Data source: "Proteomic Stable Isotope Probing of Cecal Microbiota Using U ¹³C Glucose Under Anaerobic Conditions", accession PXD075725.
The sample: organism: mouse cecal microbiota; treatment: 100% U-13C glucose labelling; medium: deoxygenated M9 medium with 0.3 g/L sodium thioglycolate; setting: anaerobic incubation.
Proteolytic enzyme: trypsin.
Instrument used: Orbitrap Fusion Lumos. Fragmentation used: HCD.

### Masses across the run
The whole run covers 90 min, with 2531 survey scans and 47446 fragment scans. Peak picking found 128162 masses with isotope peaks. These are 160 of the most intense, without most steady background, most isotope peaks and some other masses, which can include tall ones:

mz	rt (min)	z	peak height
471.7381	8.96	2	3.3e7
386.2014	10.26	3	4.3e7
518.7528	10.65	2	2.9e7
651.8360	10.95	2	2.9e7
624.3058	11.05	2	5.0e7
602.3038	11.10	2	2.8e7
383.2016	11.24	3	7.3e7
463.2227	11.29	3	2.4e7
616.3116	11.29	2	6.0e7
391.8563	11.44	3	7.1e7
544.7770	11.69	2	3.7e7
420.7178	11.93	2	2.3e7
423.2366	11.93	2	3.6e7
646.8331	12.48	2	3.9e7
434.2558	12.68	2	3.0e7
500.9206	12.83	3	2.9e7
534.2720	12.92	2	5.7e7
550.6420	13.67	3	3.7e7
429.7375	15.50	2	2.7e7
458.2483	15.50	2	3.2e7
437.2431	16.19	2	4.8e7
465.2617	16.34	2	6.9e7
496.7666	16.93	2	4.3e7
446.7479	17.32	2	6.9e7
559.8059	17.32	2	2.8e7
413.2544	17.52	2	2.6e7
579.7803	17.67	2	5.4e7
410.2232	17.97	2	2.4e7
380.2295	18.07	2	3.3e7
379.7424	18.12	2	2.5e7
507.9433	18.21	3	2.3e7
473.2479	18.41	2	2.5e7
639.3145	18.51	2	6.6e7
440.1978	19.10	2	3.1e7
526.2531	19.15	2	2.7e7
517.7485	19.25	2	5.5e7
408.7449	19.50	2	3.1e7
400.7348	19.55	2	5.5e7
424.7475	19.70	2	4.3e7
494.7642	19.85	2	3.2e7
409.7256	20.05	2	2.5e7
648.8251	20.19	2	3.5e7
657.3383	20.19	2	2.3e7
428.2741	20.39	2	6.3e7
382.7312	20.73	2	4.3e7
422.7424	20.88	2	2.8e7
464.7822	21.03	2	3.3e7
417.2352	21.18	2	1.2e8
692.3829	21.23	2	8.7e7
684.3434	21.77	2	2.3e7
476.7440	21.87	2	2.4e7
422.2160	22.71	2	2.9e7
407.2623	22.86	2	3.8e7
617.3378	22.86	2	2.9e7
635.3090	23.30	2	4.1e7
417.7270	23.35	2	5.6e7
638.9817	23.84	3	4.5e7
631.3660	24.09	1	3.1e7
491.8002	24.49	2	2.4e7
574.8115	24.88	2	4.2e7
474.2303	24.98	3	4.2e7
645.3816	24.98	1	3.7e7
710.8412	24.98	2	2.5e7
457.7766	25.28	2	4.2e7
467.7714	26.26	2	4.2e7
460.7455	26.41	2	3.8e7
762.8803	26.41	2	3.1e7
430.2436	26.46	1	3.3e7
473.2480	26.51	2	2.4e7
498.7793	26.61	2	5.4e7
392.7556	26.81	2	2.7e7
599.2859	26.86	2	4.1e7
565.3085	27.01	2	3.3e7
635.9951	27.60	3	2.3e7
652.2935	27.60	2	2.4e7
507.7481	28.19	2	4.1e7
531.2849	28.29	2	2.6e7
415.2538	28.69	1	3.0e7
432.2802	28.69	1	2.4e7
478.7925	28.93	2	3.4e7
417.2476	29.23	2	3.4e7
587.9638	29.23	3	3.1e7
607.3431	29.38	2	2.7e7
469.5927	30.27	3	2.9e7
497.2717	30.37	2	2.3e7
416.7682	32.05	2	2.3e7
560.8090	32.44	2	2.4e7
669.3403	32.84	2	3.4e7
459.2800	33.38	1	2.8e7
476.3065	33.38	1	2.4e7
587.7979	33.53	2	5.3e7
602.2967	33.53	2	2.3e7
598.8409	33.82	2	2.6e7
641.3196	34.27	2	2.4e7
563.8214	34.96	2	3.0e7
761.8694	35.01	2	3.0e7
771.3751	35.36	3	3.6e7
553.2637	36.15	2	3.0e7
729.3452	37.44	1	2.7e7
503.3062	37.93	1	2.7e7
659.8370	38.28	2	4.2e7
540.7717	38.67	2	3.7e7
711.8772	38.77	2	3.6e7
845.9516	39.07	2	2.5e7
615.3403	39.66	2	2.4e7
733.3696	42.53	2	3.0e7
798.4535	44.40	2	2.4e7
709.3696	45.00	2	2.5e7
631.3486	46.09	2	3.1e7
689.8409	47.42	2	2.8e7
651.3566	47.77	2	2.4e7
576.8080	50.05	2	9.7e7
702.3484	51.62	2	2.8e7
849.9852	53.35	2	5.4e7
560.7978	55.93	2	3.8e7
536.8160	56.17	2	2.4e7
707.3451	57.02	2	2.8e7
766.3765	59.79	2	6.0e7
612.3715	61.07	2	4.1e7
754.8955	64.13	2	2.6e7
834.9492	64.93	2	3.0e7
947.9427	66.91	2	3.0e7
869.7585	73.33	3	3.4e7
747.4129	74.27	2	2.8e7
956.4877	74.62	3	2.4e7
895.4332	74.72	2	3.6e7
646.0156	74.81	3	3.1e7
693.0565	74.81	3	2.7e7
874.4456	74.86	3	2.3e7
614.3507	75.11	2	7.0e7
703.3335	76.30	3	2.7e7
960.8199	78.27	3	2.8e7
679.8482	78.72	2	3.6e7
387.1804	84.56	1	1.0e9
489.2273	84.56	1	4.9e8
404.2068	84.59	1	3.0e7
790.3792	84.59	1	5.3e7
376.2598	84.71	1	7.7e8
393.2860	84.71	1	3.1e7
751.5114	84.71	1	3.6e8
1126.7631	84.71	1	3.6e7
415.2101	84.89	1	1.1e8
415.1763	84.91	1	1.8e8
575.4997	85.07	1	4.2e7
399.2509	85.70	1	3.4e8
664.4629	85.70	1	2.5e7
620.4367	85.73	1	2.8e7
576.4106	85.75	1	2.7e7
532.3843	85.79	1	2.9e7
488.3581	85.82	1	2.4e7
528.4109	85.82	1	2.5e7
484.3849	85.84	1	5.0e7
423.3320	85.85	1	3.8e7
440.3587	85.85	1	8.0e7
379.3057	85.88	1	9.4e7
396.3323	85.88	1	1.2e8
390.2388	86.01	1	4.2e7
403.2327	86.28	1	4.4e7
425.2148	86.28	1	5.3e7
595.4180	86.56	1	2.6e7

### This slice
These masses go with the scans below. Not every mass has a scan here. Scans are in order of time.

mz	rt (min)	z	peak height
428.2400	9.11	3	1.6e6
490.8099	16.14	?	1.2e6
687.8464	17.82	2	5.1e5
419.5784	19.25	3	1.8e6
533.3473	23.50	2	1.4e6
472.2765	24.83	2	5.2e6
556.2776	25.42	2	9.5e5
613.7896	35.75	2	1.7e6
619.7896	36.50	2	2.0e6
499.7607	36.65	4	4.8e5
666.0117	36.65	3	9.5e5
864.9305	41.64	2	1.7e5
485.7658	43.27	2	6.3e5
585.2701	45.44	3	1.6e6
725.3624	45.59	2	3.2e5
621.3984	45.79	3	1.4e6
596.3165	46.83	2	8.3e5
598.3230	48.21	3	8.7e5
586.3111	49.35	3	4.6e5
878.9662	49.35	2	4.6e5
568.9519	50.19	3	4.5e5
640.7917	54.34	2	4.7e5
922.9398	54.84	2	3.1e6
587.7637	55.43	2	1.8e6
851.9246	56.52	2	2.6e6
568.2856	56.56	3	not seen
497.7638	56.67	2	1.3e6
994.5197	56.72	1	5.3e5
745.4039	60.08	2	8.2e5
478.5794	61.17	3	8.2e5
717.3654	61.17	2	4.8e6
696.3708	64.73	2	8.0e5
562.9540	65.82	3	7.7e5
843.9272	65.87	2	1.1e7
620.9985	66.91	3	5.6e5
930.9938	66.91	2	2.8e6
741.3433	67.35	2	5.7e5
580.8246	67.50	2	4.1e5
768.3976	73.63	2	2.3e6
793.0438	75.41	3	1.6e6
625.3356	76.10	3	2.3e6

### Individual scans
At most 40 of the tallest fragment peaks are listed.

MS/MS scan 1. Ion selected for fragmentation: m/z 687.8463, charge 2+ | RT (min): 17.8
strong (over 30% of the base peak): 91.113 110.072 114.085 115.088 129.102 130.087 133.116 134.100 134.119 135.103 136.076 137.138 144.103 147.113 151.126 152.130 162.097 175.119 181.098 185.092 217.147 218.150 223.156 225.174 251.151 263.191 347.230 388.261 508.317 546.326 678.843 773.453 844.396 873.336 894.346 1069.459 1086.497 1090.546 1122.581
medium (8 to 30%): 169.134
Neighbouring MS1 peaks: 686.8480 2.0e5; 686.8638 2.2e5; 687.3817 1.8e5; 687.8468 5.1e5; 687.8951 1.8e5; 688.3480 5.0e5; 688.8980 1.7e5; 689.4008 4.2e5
Fragment matches: y1 = 147.113; y3 = 347.230; y5 = 546.326; y7 = 773.453; y1-H2O = 129.102; y1-NH3 = 130.087; prec-H2O++ = 678.843
Likeliest peptide: QTENENLAQSIK (0.90)

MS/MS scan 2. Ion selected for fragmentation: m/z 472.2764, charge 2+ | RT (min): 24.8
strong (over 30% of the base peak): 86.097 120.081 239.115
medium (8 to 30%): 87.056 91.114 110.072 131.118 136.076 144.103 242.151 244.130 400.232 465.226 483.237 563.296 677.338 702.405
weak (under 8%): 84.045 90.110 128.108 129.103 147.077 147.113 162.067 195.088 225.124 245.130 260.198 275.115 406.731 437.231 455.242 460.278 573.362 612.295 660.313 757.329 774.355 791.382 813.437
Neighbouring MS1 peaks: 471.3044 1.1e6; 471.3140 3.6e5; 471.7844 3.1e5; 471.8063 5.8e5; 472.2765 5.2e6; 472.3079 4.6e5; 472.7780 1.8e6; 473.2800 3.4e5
Fragment matches: y1 = 147.113; y2 = 260.198; y4 = 460.278; y5 = 573.362; y6 = 702.405; b2 = 242.151; y1-H2O = 129.103; y7-NH3 = 813.437; y7-H2O++ = 406.731; b2-NH3 = 225.124; immonium E-H2O = 84.045; immonium L/I = 86.097
Likeliest peptide: LQEIAELK (0.90)

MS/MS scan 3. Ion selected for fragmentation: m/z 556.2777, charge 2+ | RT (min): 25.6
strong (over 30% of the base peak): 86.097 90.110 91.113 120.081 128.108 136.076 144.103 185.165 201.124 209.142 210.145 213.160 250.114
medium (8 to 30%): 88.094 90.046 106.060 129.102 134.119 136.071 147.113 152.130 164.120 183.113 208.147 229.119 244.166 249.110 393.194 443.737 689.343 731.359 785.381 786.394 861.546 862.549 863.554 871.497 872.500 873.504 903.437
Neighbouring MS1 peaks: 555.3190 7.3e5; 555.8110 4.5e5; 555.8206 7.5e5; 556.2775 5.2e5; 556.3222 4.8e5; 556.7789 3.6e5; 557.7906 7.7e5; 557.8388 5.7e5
Fragment matches: y1 = 147.113; y1-H2O = 129.102; immonium L/I = 86.097
Likeliest peptide: TSSALLC[Carbamidomethyl]MTK (0.35)

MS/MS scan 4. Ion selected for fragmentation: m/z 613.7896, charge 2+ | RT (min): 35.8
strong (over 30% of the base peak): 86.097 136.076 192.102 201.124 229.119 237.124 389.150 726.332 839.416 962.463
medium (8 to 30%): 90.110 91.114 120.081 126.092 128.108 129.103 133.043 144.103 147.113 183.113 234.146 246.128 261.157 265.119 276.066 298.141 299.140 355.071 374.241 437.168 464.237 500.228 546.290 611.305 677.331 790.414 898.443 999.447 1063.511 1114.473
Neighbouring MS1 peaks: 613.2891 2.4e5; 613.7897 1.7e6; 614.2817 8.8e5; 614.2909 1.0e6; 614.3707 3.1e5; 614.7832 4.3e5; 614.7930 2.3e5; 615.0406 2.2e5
Fragment matches: y1 = 147.113; y2 = 261.157; y3 = 374.241; y5 = 546.290; y6 = 677.331; y7 = 790.414; y9 = 962.463; y10 = 1063.511; b2 = 265.119; b4 = 437.168; y1-H2O = 129.103; a2 = 237.124; internal-DI-CO = 201.124; internal-DI = 229.119; immonium L/I = 86.097; immonium Y = 136.076
Likeliest peptide: YTGDIMGDLNK (0.99)

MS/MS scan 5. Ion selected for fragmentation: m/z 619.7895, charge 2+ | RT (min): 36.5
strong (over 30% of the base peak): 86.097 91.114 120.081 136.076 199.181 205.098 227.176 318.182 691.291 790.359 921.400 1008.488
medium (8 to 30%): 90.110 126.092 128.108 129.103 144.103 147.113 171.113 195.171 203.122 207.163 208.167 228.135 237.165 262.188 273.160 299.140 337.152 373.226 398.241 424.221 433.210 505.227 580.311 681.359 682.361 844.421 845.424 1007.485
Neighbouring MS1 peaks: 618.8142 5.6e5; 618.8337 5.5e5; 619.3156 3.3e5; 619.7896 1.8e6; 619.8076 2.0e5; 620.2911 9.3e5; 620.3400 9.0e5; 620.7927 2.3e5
Fragment matches: y1 = 147.113; y4 = 505.227; y6 = 691.291; y7 = 790.359; y8 = 921.400; b2 = 205.098; b3 = 318.182; y1-H2O = 129.103; internal-GL = 171.113; immonium L/I = 86.097; immonium F = 120.081
Likeliest peptide: FGLMVADENDK (0.99)

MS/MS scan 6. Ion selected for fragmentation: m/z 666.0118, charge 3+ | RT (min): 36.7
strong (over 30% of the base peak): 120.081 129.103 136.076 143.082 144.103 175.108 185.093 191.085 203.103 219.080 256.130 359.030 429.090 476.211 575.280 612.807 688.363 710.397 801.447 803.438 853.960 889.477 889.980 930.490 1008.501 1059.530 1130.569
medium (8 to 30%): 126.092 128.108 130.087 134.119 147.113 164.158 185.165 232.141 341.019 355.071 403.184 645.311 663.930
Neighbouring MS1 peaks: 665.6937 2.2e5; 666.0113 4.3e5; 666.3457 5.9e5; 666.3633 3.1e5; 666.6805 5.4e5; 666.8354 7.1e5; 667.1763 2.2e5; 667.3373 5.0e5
Fragment matches: y1 = 147.113; y9 = 1008.501; y13++ = 710.397; y14++ = 803.438; y15++ = 853.960; y16++ = 889.477; b2 = 219.080; y1-H2O = 129.103; y1-NH3 = 130.087; a2 = 191.085; immonium Y = 136.076; y16++ 13C = 889.980
Likeliest peptide: SMATWALVKPESADAYKK (0.90)

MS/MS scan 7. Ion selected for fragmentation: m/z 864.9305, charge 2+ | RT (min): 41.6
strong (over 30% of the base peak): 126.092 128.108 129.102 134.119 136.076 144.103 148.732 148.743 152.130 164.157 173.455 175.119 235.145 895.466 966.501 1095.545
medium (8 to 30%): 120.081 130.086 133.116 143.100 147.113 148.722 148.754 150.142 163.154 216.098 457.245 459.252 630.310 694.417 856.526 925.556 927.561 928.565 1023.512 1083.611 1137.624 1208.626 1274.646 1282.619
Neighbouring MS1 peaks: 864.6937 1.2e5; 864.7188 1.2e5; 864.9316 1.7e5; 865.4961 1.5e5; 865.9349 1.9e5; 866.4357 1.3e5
Fragment matches: y1 = 175.119; y8 = 895.466; y9 = 966.501; y10 = 1095.545; y11 = 1208.626; a2 = 235.145; internal-AGS = 216.098; immonium Y = 136.076
Likeliest peptide: VYSGNIEAGSYVLNSR (0.90)

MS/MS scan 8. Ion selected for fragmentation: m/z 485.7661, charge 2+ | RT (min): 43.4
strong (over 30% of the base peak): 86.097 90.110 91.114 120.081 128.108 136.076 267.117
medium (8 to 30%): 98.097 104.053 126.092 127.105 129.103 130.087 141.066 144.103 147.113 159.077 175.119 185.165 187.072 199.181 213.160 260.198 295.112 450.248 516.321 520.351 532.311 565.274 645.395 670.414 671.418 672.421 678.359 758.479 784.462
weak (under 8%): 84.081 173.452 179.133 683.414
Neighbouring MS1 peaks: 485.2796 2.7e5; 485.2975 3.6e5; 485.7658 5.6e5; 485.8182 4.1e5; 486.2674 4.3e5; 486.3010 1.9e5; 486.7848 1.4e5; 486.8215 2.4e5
Fragment matches: y1 = 147.113; y2 = 260.198; y4 = 520.351; y5 = 683.414; y6 = 784.462; y7++ = 450.248; b2 = 187.072; y1-H2O = 129.103; y1-NH3 = 130.087; a2 = 159.077; immonium K-NH3 = 84.081; immonium L/I = 86.097; immonium F = 120.081; immonium Y = 136.076
Likeliest peptide: ADTYFILK (0.99)

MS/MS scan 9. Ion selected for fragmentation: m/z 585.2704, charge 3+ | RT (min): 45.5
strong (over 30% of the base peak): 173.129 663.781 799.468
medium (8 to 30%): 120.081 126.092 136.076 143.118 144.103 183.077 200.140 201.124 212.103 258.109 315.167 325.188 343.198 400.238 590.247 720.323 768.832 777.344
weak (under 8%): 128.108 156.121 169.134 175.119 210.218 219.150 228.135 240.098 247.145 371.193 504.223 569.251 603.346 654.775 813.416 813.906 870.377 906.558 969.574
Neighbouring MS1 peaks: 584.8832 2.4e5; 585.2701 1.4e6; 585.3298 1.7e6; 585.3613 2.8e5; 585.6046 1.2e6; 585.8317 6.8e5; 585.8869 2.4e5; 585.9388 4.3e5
Fragment matches: y1 = 175.119; y4 = 569.251; y7 = 870.377; y8++ = 504.223; y10++ = 590.247; y11++ = 663.781; y12++ = 720.323; y13++ = 777.344; b2 = 201.124; b3 = 315.167; y11-H2O++ = 654.775; y13-NH3++ = 768.832; a2 = 173.129; internal-LN-CO = 200.140; internal-LN = 228.135; immonium F = 120.081; immonium Y = 136.076
Likeliest peptide: SLNIFGDHSDVYAC[Carbamidomethyl]R (0.99)

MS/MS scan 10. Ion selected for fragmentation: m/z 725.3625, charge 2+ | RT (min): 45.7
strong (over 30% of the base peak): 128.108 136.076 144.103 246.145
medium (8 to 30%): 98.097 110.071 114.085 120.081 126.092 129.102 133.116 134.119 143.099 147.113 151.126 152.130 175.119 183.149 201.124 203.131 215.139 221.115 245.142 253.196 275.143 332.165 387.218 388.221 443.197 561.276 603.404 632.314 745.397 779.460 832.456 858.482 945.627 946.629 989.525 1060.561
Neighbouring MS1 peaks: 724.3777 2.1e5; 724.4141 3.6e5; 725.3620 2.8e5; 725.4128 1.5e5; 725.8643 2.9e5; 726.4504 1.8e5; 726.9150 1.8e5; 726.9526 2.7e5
Fragment matches: y1 = 175.119; y6 = 561.276; y7 = 632.314; y8 = 745.397; y9 = 858.482; y10 = 989.525; y11 = 1060.561; b4-H2O = 443.197
Likeliest peptide: EM[Oxidation]IAMLLAGGQGSR (0.90)

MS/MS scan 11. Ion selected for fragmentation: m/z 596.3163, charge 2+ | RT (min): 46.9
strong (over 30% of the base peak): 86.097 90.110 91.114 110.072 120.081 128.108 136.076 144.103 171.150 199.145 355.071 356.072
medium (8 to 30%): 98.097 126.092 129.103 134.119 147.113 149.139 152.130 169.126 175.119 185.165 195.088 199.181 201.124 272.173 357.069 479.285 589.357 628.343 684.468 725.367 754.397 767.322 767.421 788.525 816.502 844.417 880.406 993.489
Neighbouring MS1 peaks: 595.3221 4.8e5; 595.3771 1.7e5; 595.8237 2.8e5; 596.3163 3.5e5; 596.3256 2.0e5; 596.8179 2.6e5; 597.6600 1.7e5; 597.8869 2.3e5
Fragment matches: y1 = 147.113; y6 = 767.322; y7 = 880.406; y8 = 993.489; b2 = 199.145; y1-H2O = 129.103; a2 = 171.150; immonium L/I = 86.097; immonium F = 120.081
Likeliest peptide: VVILDFDNEK (0.90)

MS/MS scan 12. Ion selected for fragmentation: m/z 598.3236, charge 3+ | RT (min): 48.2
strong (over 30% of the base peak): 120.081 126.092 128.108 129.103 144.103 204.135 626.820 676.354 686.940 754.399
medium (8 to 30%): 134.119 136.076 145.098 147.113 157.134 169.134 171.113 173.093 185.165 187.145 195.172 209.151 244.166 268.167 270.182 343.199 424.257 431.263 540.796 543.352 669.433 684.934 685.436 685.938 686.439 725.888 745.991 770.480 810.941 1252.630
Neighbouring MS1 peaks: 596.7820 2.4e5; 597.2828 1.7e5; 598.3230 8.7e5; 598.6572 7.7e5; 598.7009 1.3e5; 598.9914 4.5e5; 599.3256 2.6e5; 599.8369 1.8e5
Fragment matches: y1 = 147.113; y2 = 204.135; y4 = 431.263; y10++ = 540.796; y12 = 1252.630; y12++ = 626.820; y13++ = 676.354; y14++ = 725.888; y15++ = 754.399; y16++ = 810.941; b2 = 173.093; b4 = 343.199; y1-H2O = 129.103; b3-H2O = 268.167; b5-H2O = 424.257; a2 = 145.098; internal-IG = 171.113; internal-IGV = 270.182
Likeliest peptide: ATIGVVGN[Deamidated]GEHNLVNIGK (0.95)

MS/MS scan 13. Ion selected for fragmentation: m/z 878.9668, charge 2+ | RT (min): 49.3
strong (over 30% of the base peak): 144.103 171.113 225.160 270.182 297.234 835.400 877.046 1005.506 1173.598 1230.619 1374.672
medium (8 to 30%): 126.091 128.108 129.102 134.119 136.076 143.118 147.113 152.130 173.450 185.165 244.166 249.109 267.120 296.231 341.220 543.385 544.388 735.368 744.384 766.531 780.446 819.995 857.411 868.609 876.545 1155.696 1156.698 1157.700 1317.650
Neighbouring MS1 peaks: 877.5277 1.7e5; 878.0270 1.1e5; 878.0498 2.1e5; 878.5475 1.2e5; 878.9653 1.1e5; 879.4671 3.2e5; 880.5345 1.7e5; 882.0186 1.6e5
Fragment matches: y1 = 147.113; y8 = 835.400; y10 = 1005.506; y12 = 1173.598; y13 = 1230.619; y14 = 1317.650; y15 = 1374.672; y16++ = 744.384; b2 = 171.113; b3 = 270.182; y1-H2O = 129.102; a2 = 143.118; internal-AVIG = 341.220
Likeliest peptide: VAVIGSGPAGLTC[Carbamidomethyl]AGDLAK (0.99)

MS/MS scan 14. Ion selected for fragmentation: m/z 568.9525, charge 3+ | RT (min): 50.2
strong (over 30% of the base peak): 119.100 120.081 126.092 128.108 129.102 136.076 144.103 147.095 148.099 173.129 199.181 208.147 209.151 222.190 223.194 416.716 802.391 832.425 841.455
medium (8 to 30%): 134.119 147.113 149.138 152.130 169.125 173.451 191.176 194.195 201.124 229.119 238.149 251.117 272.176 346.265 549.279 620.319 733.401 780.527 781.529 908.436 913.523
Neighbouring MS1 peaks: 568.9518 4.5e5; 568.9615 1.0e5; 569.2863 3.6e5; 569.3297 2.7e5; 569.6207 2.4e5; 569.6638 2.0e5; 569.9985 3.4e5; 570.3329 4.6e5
Fragment matches: y1 = 147.113; y8 = 832.425; y8++ = 416.716; b6 = 802.391; y1-H2O = 129.102; y2-NH3 = 201.124; immonium F = 120.081
Likeliest peptide: KFPWNEAPDVMTAAK (0.60)

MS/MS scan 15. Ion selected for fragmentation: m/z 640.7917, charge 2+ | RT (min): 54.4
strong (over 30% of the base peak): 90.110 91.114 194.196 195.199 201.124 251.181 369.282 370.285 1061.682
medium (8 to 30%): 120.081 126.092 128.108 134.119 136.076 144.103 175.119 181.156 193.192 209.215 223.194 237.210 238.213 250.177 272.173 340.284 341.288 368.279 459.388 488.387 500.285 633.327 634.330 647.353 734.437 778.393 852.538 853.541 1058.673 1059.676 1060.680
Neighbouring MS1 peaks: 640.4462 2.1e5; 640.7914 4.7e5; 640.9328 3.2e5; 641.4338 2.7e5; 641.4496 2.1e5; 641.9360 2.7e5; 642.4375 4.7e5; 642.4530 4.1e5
Fragment matches: y1 = 175.119; y4 = 500.285; y5 = 647.353; y6 = 778.393; a2 = 201.124; immonium F = 120.081
Likeliest peptide: DINC[Carbamidomethyl]MFPIDR (0.90)

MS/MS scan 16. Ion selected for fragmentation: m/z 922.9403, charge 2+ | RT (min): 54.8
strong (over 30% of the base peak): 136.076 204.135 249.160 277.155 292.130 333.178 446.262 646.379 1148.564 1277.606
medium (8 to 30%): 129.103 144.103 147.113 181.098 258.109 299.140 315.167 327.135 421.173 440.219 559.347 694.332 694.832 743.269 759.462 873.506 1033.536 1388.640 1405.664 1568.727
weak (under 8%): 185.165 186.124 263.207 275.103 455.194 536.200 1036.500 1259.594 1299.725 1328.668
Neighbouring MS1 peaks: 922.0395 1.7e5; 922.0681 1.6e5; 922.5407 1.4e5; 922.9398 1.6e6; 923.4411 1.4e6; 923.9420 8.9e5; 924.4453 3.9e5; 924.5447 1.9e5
Fragment matches: y1 = 147.113; y2 = 204.135; y3 = 333.178; y4 = 446.262; y5 = 559.347; y6 = 646.379; y7 = 759.462; y8 = 873.506; y9 = 1033.536; y10 = 1148.564; y11 = 1277.606; y12 = 1405.664; y13 = 1568.727; b2 = 277.155; b3 = 440.219; y1-H2O = 129.103; y2-H2O = 186.124; y3-H2O = 315.167; y11-H2O = 1259.594; y12-NH3 = 1388.640; y12-H2O++ = 694.332; a2 = 249.160; internal-QE = 258.109; internal-YQ = 292.130; internal-YY-CO = 299.140; internal-YY = 327.135; internal-YQE = 421.173; internal-YYQ = 455.194; internal-YQED = 536.200; immonium Y = 136.076; y12-H2O++ 13C = 694.832
Likeliest peptide: IYYQEDC[Carbamidomethyl]NLSLLEGK (0.99)

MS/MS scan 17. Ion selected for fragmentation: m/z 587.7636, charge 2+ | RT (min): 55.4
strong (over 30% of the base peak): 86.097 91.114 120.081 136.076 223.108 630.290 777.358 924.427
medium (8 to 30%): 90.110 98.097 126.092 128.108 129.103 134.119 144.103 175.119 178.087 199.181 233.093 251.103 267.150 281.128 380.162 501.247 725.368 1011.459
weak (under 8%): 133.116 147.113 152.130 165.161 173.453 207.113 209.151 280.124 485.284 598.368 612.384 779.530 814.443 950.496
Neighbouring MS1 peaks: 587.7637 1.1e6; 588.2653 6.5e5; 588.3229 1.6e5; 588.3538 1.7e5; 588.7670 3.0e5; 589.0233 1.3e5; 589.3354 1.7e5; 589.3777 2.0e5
Fragment matches: y1 = 175.119; y3 = 501.247; y4 = 630.290; y5 = 777.358; y6 = 924.427; y7 = 1011.459; b2 = 251.103; b2-H2O = 233.093; b3-H2O = 380.162; a2 = 223.108; immonium F = 120.081; immonium Y = 136.076
Likeliest peptide: YSFFEYYR (0.99)

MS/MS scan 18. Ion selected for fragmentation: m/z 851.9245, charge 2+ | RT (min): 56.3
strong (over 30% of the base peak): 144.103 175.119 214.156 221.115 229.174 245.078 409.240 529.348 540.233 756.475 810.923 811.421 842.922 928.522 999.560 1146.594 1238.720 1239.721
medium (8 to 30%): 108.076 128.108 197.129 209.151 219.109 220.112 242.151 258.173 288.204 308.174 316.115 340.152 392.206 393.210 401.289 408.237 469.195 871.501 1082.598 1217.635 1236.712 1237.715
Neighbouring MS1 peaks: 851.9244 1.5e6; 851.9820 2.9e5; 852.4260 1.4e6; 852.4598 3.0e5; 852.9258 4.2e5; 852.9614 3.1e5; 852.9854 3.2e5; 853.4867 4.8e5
Fragment matches: y1 = 175.119; y2 = 288.204; y3 = 401.289; y5 = 529.348; y7 = 756.475; y8 = 871.501; y9 = 928.522; y10 = 999.560; y11 = 1146.594; y12 = 1217.635; b2 = 242.151; y11-CH4SO = 1082.598; b3-NH3 = 340.152; b4-NH3 = 469.195; b5-NH3 = 540.233; a2 = 214.156; prec-H2O++ = 842.922; internal-DE = 245.078; internal-DEA = 316.115
Likeliest peptide: QLDEAM[Oxidation]AGDNIGALLR (0.99)

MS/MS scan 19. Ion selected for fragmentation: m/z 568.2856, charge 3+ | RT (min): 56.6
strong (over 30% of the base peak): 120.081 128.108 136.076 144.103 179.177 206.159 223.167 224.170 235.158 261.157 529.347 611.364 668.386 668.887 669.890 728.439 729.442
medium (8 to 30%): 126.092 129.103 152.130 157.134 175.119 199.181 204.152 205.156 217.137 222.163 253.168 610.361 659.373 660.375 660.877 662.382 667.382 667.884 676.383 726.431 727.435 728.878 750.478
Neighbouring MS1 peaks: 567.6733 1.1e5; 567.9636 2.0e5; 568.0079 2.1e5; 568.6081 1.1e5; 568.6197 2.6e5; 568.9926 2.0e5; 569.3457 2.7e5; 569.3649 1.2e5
Fragment matches: y1 = 175.119; y5 = 529.347
Likeliest peptide: QLDEAM[Oxidation]AGDNIGALLR (0.60)

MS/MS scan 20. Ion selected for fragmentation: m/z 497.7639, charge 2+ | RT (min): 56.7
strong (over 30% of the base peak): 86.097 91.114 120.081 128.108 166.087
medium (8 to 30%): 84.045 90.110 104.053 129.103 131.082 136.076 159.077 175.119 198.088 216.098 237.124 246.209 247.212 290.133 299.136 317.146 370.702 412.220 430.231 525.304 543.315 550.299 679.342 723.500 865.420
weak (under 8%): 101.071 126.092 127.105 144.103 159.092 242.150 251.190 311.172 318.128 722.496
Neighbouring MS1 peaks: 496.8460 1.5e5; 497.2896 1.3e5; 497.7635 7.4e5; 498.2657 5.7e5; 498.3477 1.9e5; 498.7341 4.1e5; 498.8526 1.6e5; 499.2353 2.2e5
Fragment matches: y1 = 166.087; y2 = 237.124; b2 = 216.098; b3 = 317.146; b4 = 430.231; b5 = 543.315; b2-H2O = 198.088; b3-H2O = 299.136; b4-H2O = 412.220; b5-H2O = 525.304; internal-SA-CO = 131.082; internal-SA = 159.077; internal-LQ = 242.150; immonium Q-NH3 = 84.045; immonium L/I = 86.097; immonium Q = 101.071; immonium F = 120.081
Likeliest peptide: TNTILQSAF (0.99)

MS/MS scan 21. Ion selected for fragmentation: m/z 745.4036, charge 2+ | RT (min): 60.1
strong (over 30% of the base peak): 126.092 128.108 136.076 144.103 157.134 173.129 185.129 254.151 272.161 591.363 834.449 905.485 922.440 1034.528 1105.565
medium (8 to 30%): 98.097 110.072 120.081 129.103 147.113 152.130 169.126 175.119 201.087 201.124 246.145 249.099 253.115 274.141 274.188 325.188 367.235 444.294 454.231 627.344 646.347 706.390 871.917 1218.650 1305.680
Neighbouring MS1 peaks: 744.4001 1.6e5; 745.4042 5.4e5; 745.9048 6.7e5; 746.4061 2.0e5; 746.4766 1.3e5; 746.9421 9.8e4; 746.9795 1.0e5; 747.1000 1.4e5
Fragment matches: y1 = 175.119; y2 = 274.188; y4 = 444.294; y5 = 591.363; y6 = 706.390; y7 = 834.449; y8 = 905.485; y9 = 1034.528; y10 = 1105.565; y11 = 1218.650; y12 = 1305.680; b2 = 185.129; b3 = 272.161; b3-H2O = 254.151; b4-H2O = 367.235; a2 = 157.134; internal-LS-CO = 173.129; internal-AE = 201.087; internal-LS = 201.124; immonium F = 120.081
Likeliest peptide: ALSIAEAQDFGIVR (0.99)

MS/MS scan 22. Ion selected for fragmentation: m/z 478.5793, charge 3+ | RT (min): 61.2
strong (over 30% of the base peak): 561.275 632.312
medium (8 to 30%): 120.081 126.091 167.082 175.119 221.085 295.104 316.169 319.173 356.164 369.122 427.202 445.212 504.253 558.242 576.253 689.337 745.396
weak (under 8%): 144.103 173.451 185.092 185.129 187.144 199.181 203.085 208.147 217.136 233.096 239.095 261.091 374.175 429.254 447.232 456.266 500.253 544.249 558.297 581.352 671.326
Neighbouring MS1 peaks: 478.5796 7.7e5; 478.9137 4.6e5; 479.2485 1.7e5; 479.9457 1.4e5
Relative to scan 10, this peptide measures about 15.99 Da lighter. Shared peaks include that scan's y1, y6, y7 and y8.
Fragment matches: y1 = 175.119; y3 = 319.173; y4 = 447.232; y5 = 504.253; y6 = 561.275; y7 = 632.312; y8 = 745.396; b2 = 261.091; b3 = 374.175; b4 = 445.212; b5 = 576.253; b6 = 689.337; y6-NH3 = 544.249; b3-H2O = 356.164; b4-H2O = 427.202; b5-H2O = 558.242; b6-H2O = 671.326; a2 = 233.096; internal-IA = 185.129; internal-AM = 203.085; internal-MIA = 316.169; internal-IAML = 429.254
Likeliest peptide: EMIAMLLAGGQGSR (0.99)

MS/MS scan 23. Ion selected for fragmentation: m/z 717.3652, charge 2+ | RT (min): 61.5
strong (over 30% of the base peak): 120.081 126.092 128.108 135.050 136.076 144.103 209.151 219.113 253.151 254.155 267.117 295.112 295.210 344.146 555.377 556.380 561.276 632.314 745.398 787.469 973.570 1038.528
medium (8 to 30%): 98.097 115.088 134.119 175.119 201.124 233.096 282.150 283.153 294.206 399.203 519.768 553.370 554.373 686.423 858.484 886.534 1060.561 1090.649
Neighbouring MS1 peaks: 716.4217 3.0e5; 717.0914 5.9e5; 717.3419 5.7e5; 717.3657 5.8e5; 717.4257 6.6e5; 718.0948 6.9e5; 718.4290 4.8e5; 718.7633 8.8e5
Same neutral mass as scan 22, in a different charge state and at about the same time. Shared peaks include that scan's y1, y6, y7 and y8.
Fragment matches: y1 = 175.119; y6 = 561.276; y7 = 632.314; y8 = 745.398; y9 = 858.484; y11 = 1060.561; a2 = 233.096
Likeliest peptide: EMIAMLLAGGQGSR (0.90)

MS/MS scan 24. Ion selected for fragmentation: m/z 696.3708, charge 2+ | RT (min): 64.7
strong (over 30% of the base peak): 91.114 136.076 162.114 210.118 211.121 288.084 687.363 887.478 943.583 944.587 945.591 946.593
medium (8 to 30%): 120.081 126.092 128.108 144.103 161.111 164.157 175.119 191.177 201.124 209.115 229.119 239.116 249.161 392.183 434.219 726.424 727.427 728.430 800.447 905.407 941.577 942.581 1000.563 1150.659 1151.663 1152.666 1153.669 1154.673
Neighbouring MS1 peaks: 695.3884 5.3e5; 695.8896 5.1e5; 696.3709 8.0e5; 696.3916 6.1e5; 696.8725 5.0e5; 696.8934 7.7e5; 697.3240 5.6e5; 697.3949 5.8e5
Fragment matches: y1 = 175.119; y6 = 687.363; y7 = 800.447; y8 = 887.478; y9 = 1000.563; b2 = 229.119; b3 = 392.183; a2 = 201.124; immonium Y = 136.076
Likeliest peptide: IDYISLGNMPLR (0.99)

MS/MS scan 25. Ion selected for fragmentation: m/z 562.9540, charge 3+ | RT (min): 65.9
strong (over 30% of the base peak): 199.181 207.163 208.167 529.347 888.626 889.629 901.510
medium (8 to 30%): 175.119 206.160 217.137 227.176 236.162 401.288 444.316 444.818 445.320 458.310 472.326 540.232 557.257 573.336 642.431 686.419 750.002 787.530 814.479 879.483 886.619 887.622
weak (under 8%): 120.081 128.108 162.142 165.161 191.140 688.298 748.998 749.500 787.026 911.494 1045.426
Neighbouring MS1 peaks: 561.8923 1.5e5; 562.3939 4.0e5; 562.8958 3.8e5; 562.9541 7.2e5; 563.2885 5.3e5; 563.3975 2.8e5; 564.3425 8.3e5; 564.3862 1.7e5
Against scan 18, this peptide measures about 15.99 Da lighter. Shared peaks include that scan's y1, y3 and y5.
Fragment matches: y1 = 175.119; y3 = 401.288; y4 = 472.326; y5 = 529.347; y6 = 642.431; b5 = 557.257; b6 = 688.298; b10 = 1045.426; y9-NH3 = 911.494; b5-NH3 = 540.232
Likeliest peptide: QLDEAMAGDNIGALLR (0.90)

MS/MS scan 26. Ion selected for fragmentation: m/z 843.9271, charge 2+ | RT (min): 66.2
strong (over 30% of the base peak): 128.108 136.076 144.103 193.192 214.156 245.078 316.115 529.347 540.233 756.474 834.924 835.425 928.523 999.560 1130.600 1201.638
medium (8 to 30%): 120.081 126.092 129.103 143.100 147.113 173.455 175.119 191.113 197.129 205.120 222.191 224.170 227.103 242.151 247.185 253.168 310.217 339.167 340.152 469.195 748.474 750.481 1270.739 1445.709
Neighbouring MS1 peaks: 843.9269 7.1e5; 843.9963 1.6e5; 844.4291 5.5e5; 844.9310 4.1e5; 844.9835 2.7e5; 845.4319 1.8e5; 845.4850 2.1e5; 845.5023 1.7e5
Against scan 18, the neutral mass is about 15.99 Da lighter. The peaks in common include scan 18's b2, y1, y5, y7, y9 and y10. Shifted by that mass: that scan's y11 to 1130.600, y12 to 1201.638.
Fragment matches: y1 = 175.119; y5 = 529.347; y7 = 756.474; y9 = 928.523; y10 = 999.560; y11 = 1130.600; y12 = 1201.638; y14 = 1445.709; b2 = 242.151; b3-H2O = 339.167; b3-NH3 = 340.152; b4-NH3 = 469.195; b5-NH3 = 540.233; a2 = 214.156; prec-H2O++ = 834.924; internal-DE = 245.078; internal-DEA = 316.115; prec-H2O++ 13C = 835.425
Likeliest peptide: QLDEAMAGDNIGALLR (0.99)

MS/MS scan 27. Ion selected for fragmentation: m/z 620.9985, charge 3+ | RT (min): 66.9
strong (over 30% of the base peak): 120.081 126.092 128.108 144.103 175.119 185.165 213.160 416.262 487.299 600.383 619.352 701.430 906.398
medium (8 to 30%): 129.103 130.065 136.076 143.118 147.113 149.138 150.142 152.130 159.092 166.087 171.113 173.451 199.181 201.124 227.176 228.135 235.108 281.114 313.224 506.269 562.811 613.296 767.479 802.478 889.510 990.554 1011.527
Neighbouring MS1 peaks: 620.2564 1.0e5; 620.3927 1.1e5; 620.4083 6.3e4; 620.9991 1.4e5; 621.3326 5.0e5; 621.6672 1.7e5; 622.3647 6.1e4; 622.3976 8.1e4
Fragment matches: y1 = 175.119; y4 = 416.262; y5 = 487.299; y6 = 600.383; y7 = 701.430; y8 = 802.478; y9 = 889.510; y10 = 990.554; b2 = 213.160; a2 = 185.165; internal-LG-CO = 143.118; internal-LG = 171.113; internal-LGG = 228.135; immonium W = 159.092
Likeliest peptide: VLGGADTWATSTTIAGALR (0.99)

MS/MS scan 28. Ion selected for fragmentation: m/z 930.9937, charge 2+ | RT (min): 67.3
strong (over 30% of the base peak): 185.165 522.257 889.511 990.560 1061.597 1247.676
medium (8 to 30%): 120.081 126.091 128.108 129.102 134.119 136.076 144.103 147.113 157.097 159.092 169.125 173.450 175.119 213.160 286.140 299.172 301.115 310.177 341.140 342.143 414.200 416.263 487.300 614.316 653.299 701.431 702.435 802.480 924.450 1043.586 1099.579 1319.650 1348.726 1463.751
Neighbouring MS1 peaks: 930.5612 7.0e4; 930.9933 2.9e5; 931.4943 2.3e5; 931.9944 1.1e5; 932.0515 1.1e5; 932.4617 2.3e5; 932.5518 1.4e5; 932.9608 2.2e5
The same neutral mass as scan 27, at another charge and at about the same time. Recurring here: scan 27's b2, y1, y4, y5, y7, y8, y9 and y10.
Fragment matches: y1 = 175.119; y4 = 416.263; y5 = 487.300; y7 = 701.431; y8 = 802.480; y9 = 889.511; y10 = 990.560; y11 = 1061.597; y12 = 1247.676; y13 = 1348.726; y14 = 1463.751; b2 = 213.160; b7 = 614.316; y11-H2O = 1043.586; a2 = 185.165; internal-LGGA = 299.172; internal-GGAD = 301.115; immonium W = 159.092
Likeliest peptide: VLGGADTWATSTTIAGALR (0.99)

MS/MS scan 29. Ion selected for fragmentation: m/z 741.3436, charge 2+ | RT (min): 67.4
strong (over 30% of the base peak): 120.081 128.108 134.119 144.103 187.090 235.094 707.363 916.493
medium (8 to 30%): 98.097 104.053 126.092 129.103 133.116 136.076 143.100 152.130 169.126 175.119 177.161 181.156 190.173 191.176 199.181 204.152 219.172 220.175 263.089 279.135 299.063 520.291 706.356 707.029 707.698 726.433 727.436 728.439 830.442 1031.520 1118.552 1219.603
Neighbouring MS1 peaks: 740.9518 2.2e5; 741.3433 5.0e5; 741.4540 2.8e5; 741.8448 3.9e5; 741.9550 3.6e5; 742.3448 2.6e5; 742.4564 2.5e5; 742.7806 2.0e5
Fragment matches: y1 = 175.119; y4 = 520.291; y6 = 706.356; y8 = 916.493; y9 = 1031.520; y10 = 1118.552; y11 = 1219.603; b2 = 263.089; a2 = 235.094; immonium M = 104.053
Likeliest peptide: MMTSDPIADMLTR (0.90)

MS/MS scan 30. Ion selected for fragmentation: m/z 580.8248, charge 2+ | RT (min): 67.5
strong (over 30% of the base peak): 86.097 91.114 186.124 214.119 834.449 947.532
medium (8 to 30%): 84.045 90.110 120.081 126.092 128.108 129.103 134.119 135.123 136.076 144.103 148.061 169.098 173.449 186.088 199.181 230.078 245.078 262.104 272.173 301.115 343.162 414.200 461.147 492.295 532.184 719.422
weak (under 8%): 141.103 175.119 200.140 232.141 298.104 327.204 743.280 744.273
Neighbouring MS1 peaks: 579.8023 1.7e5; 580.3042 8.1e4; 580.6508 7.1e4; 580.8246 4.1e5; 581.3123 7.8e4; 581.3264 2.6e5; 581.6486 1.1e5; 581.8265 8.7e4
Fragment matches: y1 = 175.119; y2 = 232.141; y4 = 492.295; y6 = 719.422; y7 = 834.449; y8 = 947.532; b2 = 214.119; b3 = 327.204; a2 = 186.124; internal-DN = 230.078; internal-IDN = 343.162; immonium L/I = 86.097; immonium F = 120.081
Likeliest peptide: NVIDNLFLGR (0.99)

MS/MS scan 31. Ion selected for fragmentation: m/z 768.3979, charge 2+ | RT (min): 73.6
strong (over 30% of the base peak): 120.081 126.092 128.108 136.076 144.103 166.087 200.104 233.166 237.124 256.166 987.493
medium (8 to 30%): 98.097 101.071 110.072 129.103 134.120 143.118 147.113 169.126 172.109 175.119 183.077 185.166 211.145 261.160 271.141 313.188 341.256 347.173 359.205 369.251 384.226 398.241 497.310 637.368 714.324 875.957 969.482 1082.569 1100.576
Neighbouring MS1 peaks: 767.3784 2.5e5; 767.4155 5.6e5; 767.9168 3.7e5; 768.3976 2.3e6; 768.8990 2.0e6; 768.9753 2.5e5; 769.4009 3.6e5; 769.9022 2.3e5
Fragment matches: y1 = 166.087; y2 = 237.124; b3 = 256.166; b4 = 369.251; b6 = 497.310; b12 = 987.493; b13 = 1100.576; y3-H2O = 347.173; b8-H2O = 637.368; b12-H2O = 969.482; b13-H2O = 1082.569; a2 = 129.103; a4 = 341.256; internal-AQ-CO = 172.109; internal-AQ = 200.104; internal-AQA = 271.141; internal-IAQ = 313.188; internal-IAQA = 384.226; immonium Q = 101.071; immonium F = 120.081
Likeliest peptide: VGVIGAGTMGSGIAQAF (0.90)

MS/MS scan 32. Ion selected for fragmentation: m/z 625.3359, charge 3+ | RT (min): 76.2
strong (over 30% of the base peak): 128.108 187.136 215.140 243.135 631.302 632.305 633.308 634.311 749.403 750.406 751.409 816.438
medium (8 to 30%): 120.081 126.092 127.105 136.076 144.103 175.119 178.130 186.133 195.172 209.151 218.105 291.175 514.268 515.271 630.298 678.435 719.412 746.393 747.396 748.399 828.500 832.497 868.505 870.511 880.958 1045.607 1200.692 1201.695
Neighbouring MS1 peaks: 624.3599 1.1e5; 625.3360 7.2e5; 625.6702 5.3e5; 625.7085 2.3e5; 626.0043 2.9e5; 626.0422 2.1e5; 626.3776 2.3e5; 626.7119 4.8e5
Fragment matches: y6 = 719.412; y7 = 832.497; y9 = 1045.607; y15++ = 816.438; y16++ = 880.958; b2 = 243.135; a2 = 215.140
Likeliest peptide: LEGTEDALNVIMEAIKK (0.90)

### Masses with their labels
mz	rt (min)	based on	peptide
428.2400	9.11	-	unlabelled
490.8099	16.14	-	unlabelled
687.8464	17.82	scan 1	QTENENLAQSIK
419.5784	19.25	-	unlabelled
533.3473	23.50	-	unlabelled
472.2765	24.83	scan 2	LQEIAELK
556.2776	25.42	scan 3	TSSALLC[Carbamidomethyl]MTK (only a guess)
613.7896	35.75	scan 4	YTGDIMGDLNK
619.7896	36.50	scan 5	FGLMVADENDK
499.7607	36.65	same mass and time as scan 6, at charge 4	SMATWALVKPESADAYKK
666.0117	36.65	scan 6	SMATWALVKPESADAYKK
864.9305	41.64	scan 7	VYSGNIEAGSYVLNSR
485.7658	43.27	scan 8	ADTYFILK
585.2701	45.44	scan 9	SLNIFGDHSDVYAC[Carbamidomethyl]R
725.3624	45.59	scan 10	EM[Oxidation]IAMLLAGGQGSR
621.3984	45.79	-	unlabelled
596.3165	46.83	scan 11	VVILDFDNEK
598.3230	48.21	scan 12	ATIGVVGN[Deamidated]GEHNLVNIGK
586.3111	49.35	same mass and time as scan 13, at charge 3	VAVIGSGPAGLTC[Carbamidomethyl]AGDLAK
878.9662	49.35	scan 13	VAVIGSGPAGLTC[Carbamidomethyl]AGDLAK
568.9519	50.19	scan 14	KFPWNEAPDVMTAAK (uncertain)
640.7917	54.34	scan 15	DINC[Carbamidomethyl]MFPIDR
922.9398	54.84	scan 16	IYYQEDC[Carbamidomethyl]NLSLLEGK
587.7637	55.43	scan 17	YSFFEYYR
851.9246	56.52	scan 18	QLDEAM[Oxidation]AGDNIGALLR
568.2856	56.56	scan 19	QLDEAM[Oxidation]AGDNIGALLR (uncertain)
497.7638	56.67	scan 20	TNTILQSAF
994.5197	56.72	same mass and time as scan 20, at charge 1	TNTILQSAF
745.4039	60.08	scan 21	ALSIAEAQDFGIVR
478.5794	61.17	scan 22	EMIAMLLAGGQGSR
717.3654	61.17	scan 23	EMIAMLLAGGQGSR
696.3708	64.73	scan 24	IDYISLGNMPLR
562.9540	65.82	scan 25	QLDEAMAGDNIGALLR
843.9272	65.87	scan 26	QLDEAMAGDNIGALLR
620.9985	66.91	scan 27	VLGGADTWATSTTIAGALR
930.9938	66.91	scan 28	VLGGADTWATSTTIAGALR
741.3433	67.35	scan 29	MMTSDPIADMLTR
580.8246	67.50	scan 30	NVIDNLFLGR
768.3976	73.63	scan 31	VGVIGAGTMGSGIAQAF
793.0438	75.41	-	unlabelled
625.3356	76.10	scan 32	LEGTEDALNVIMEAIKK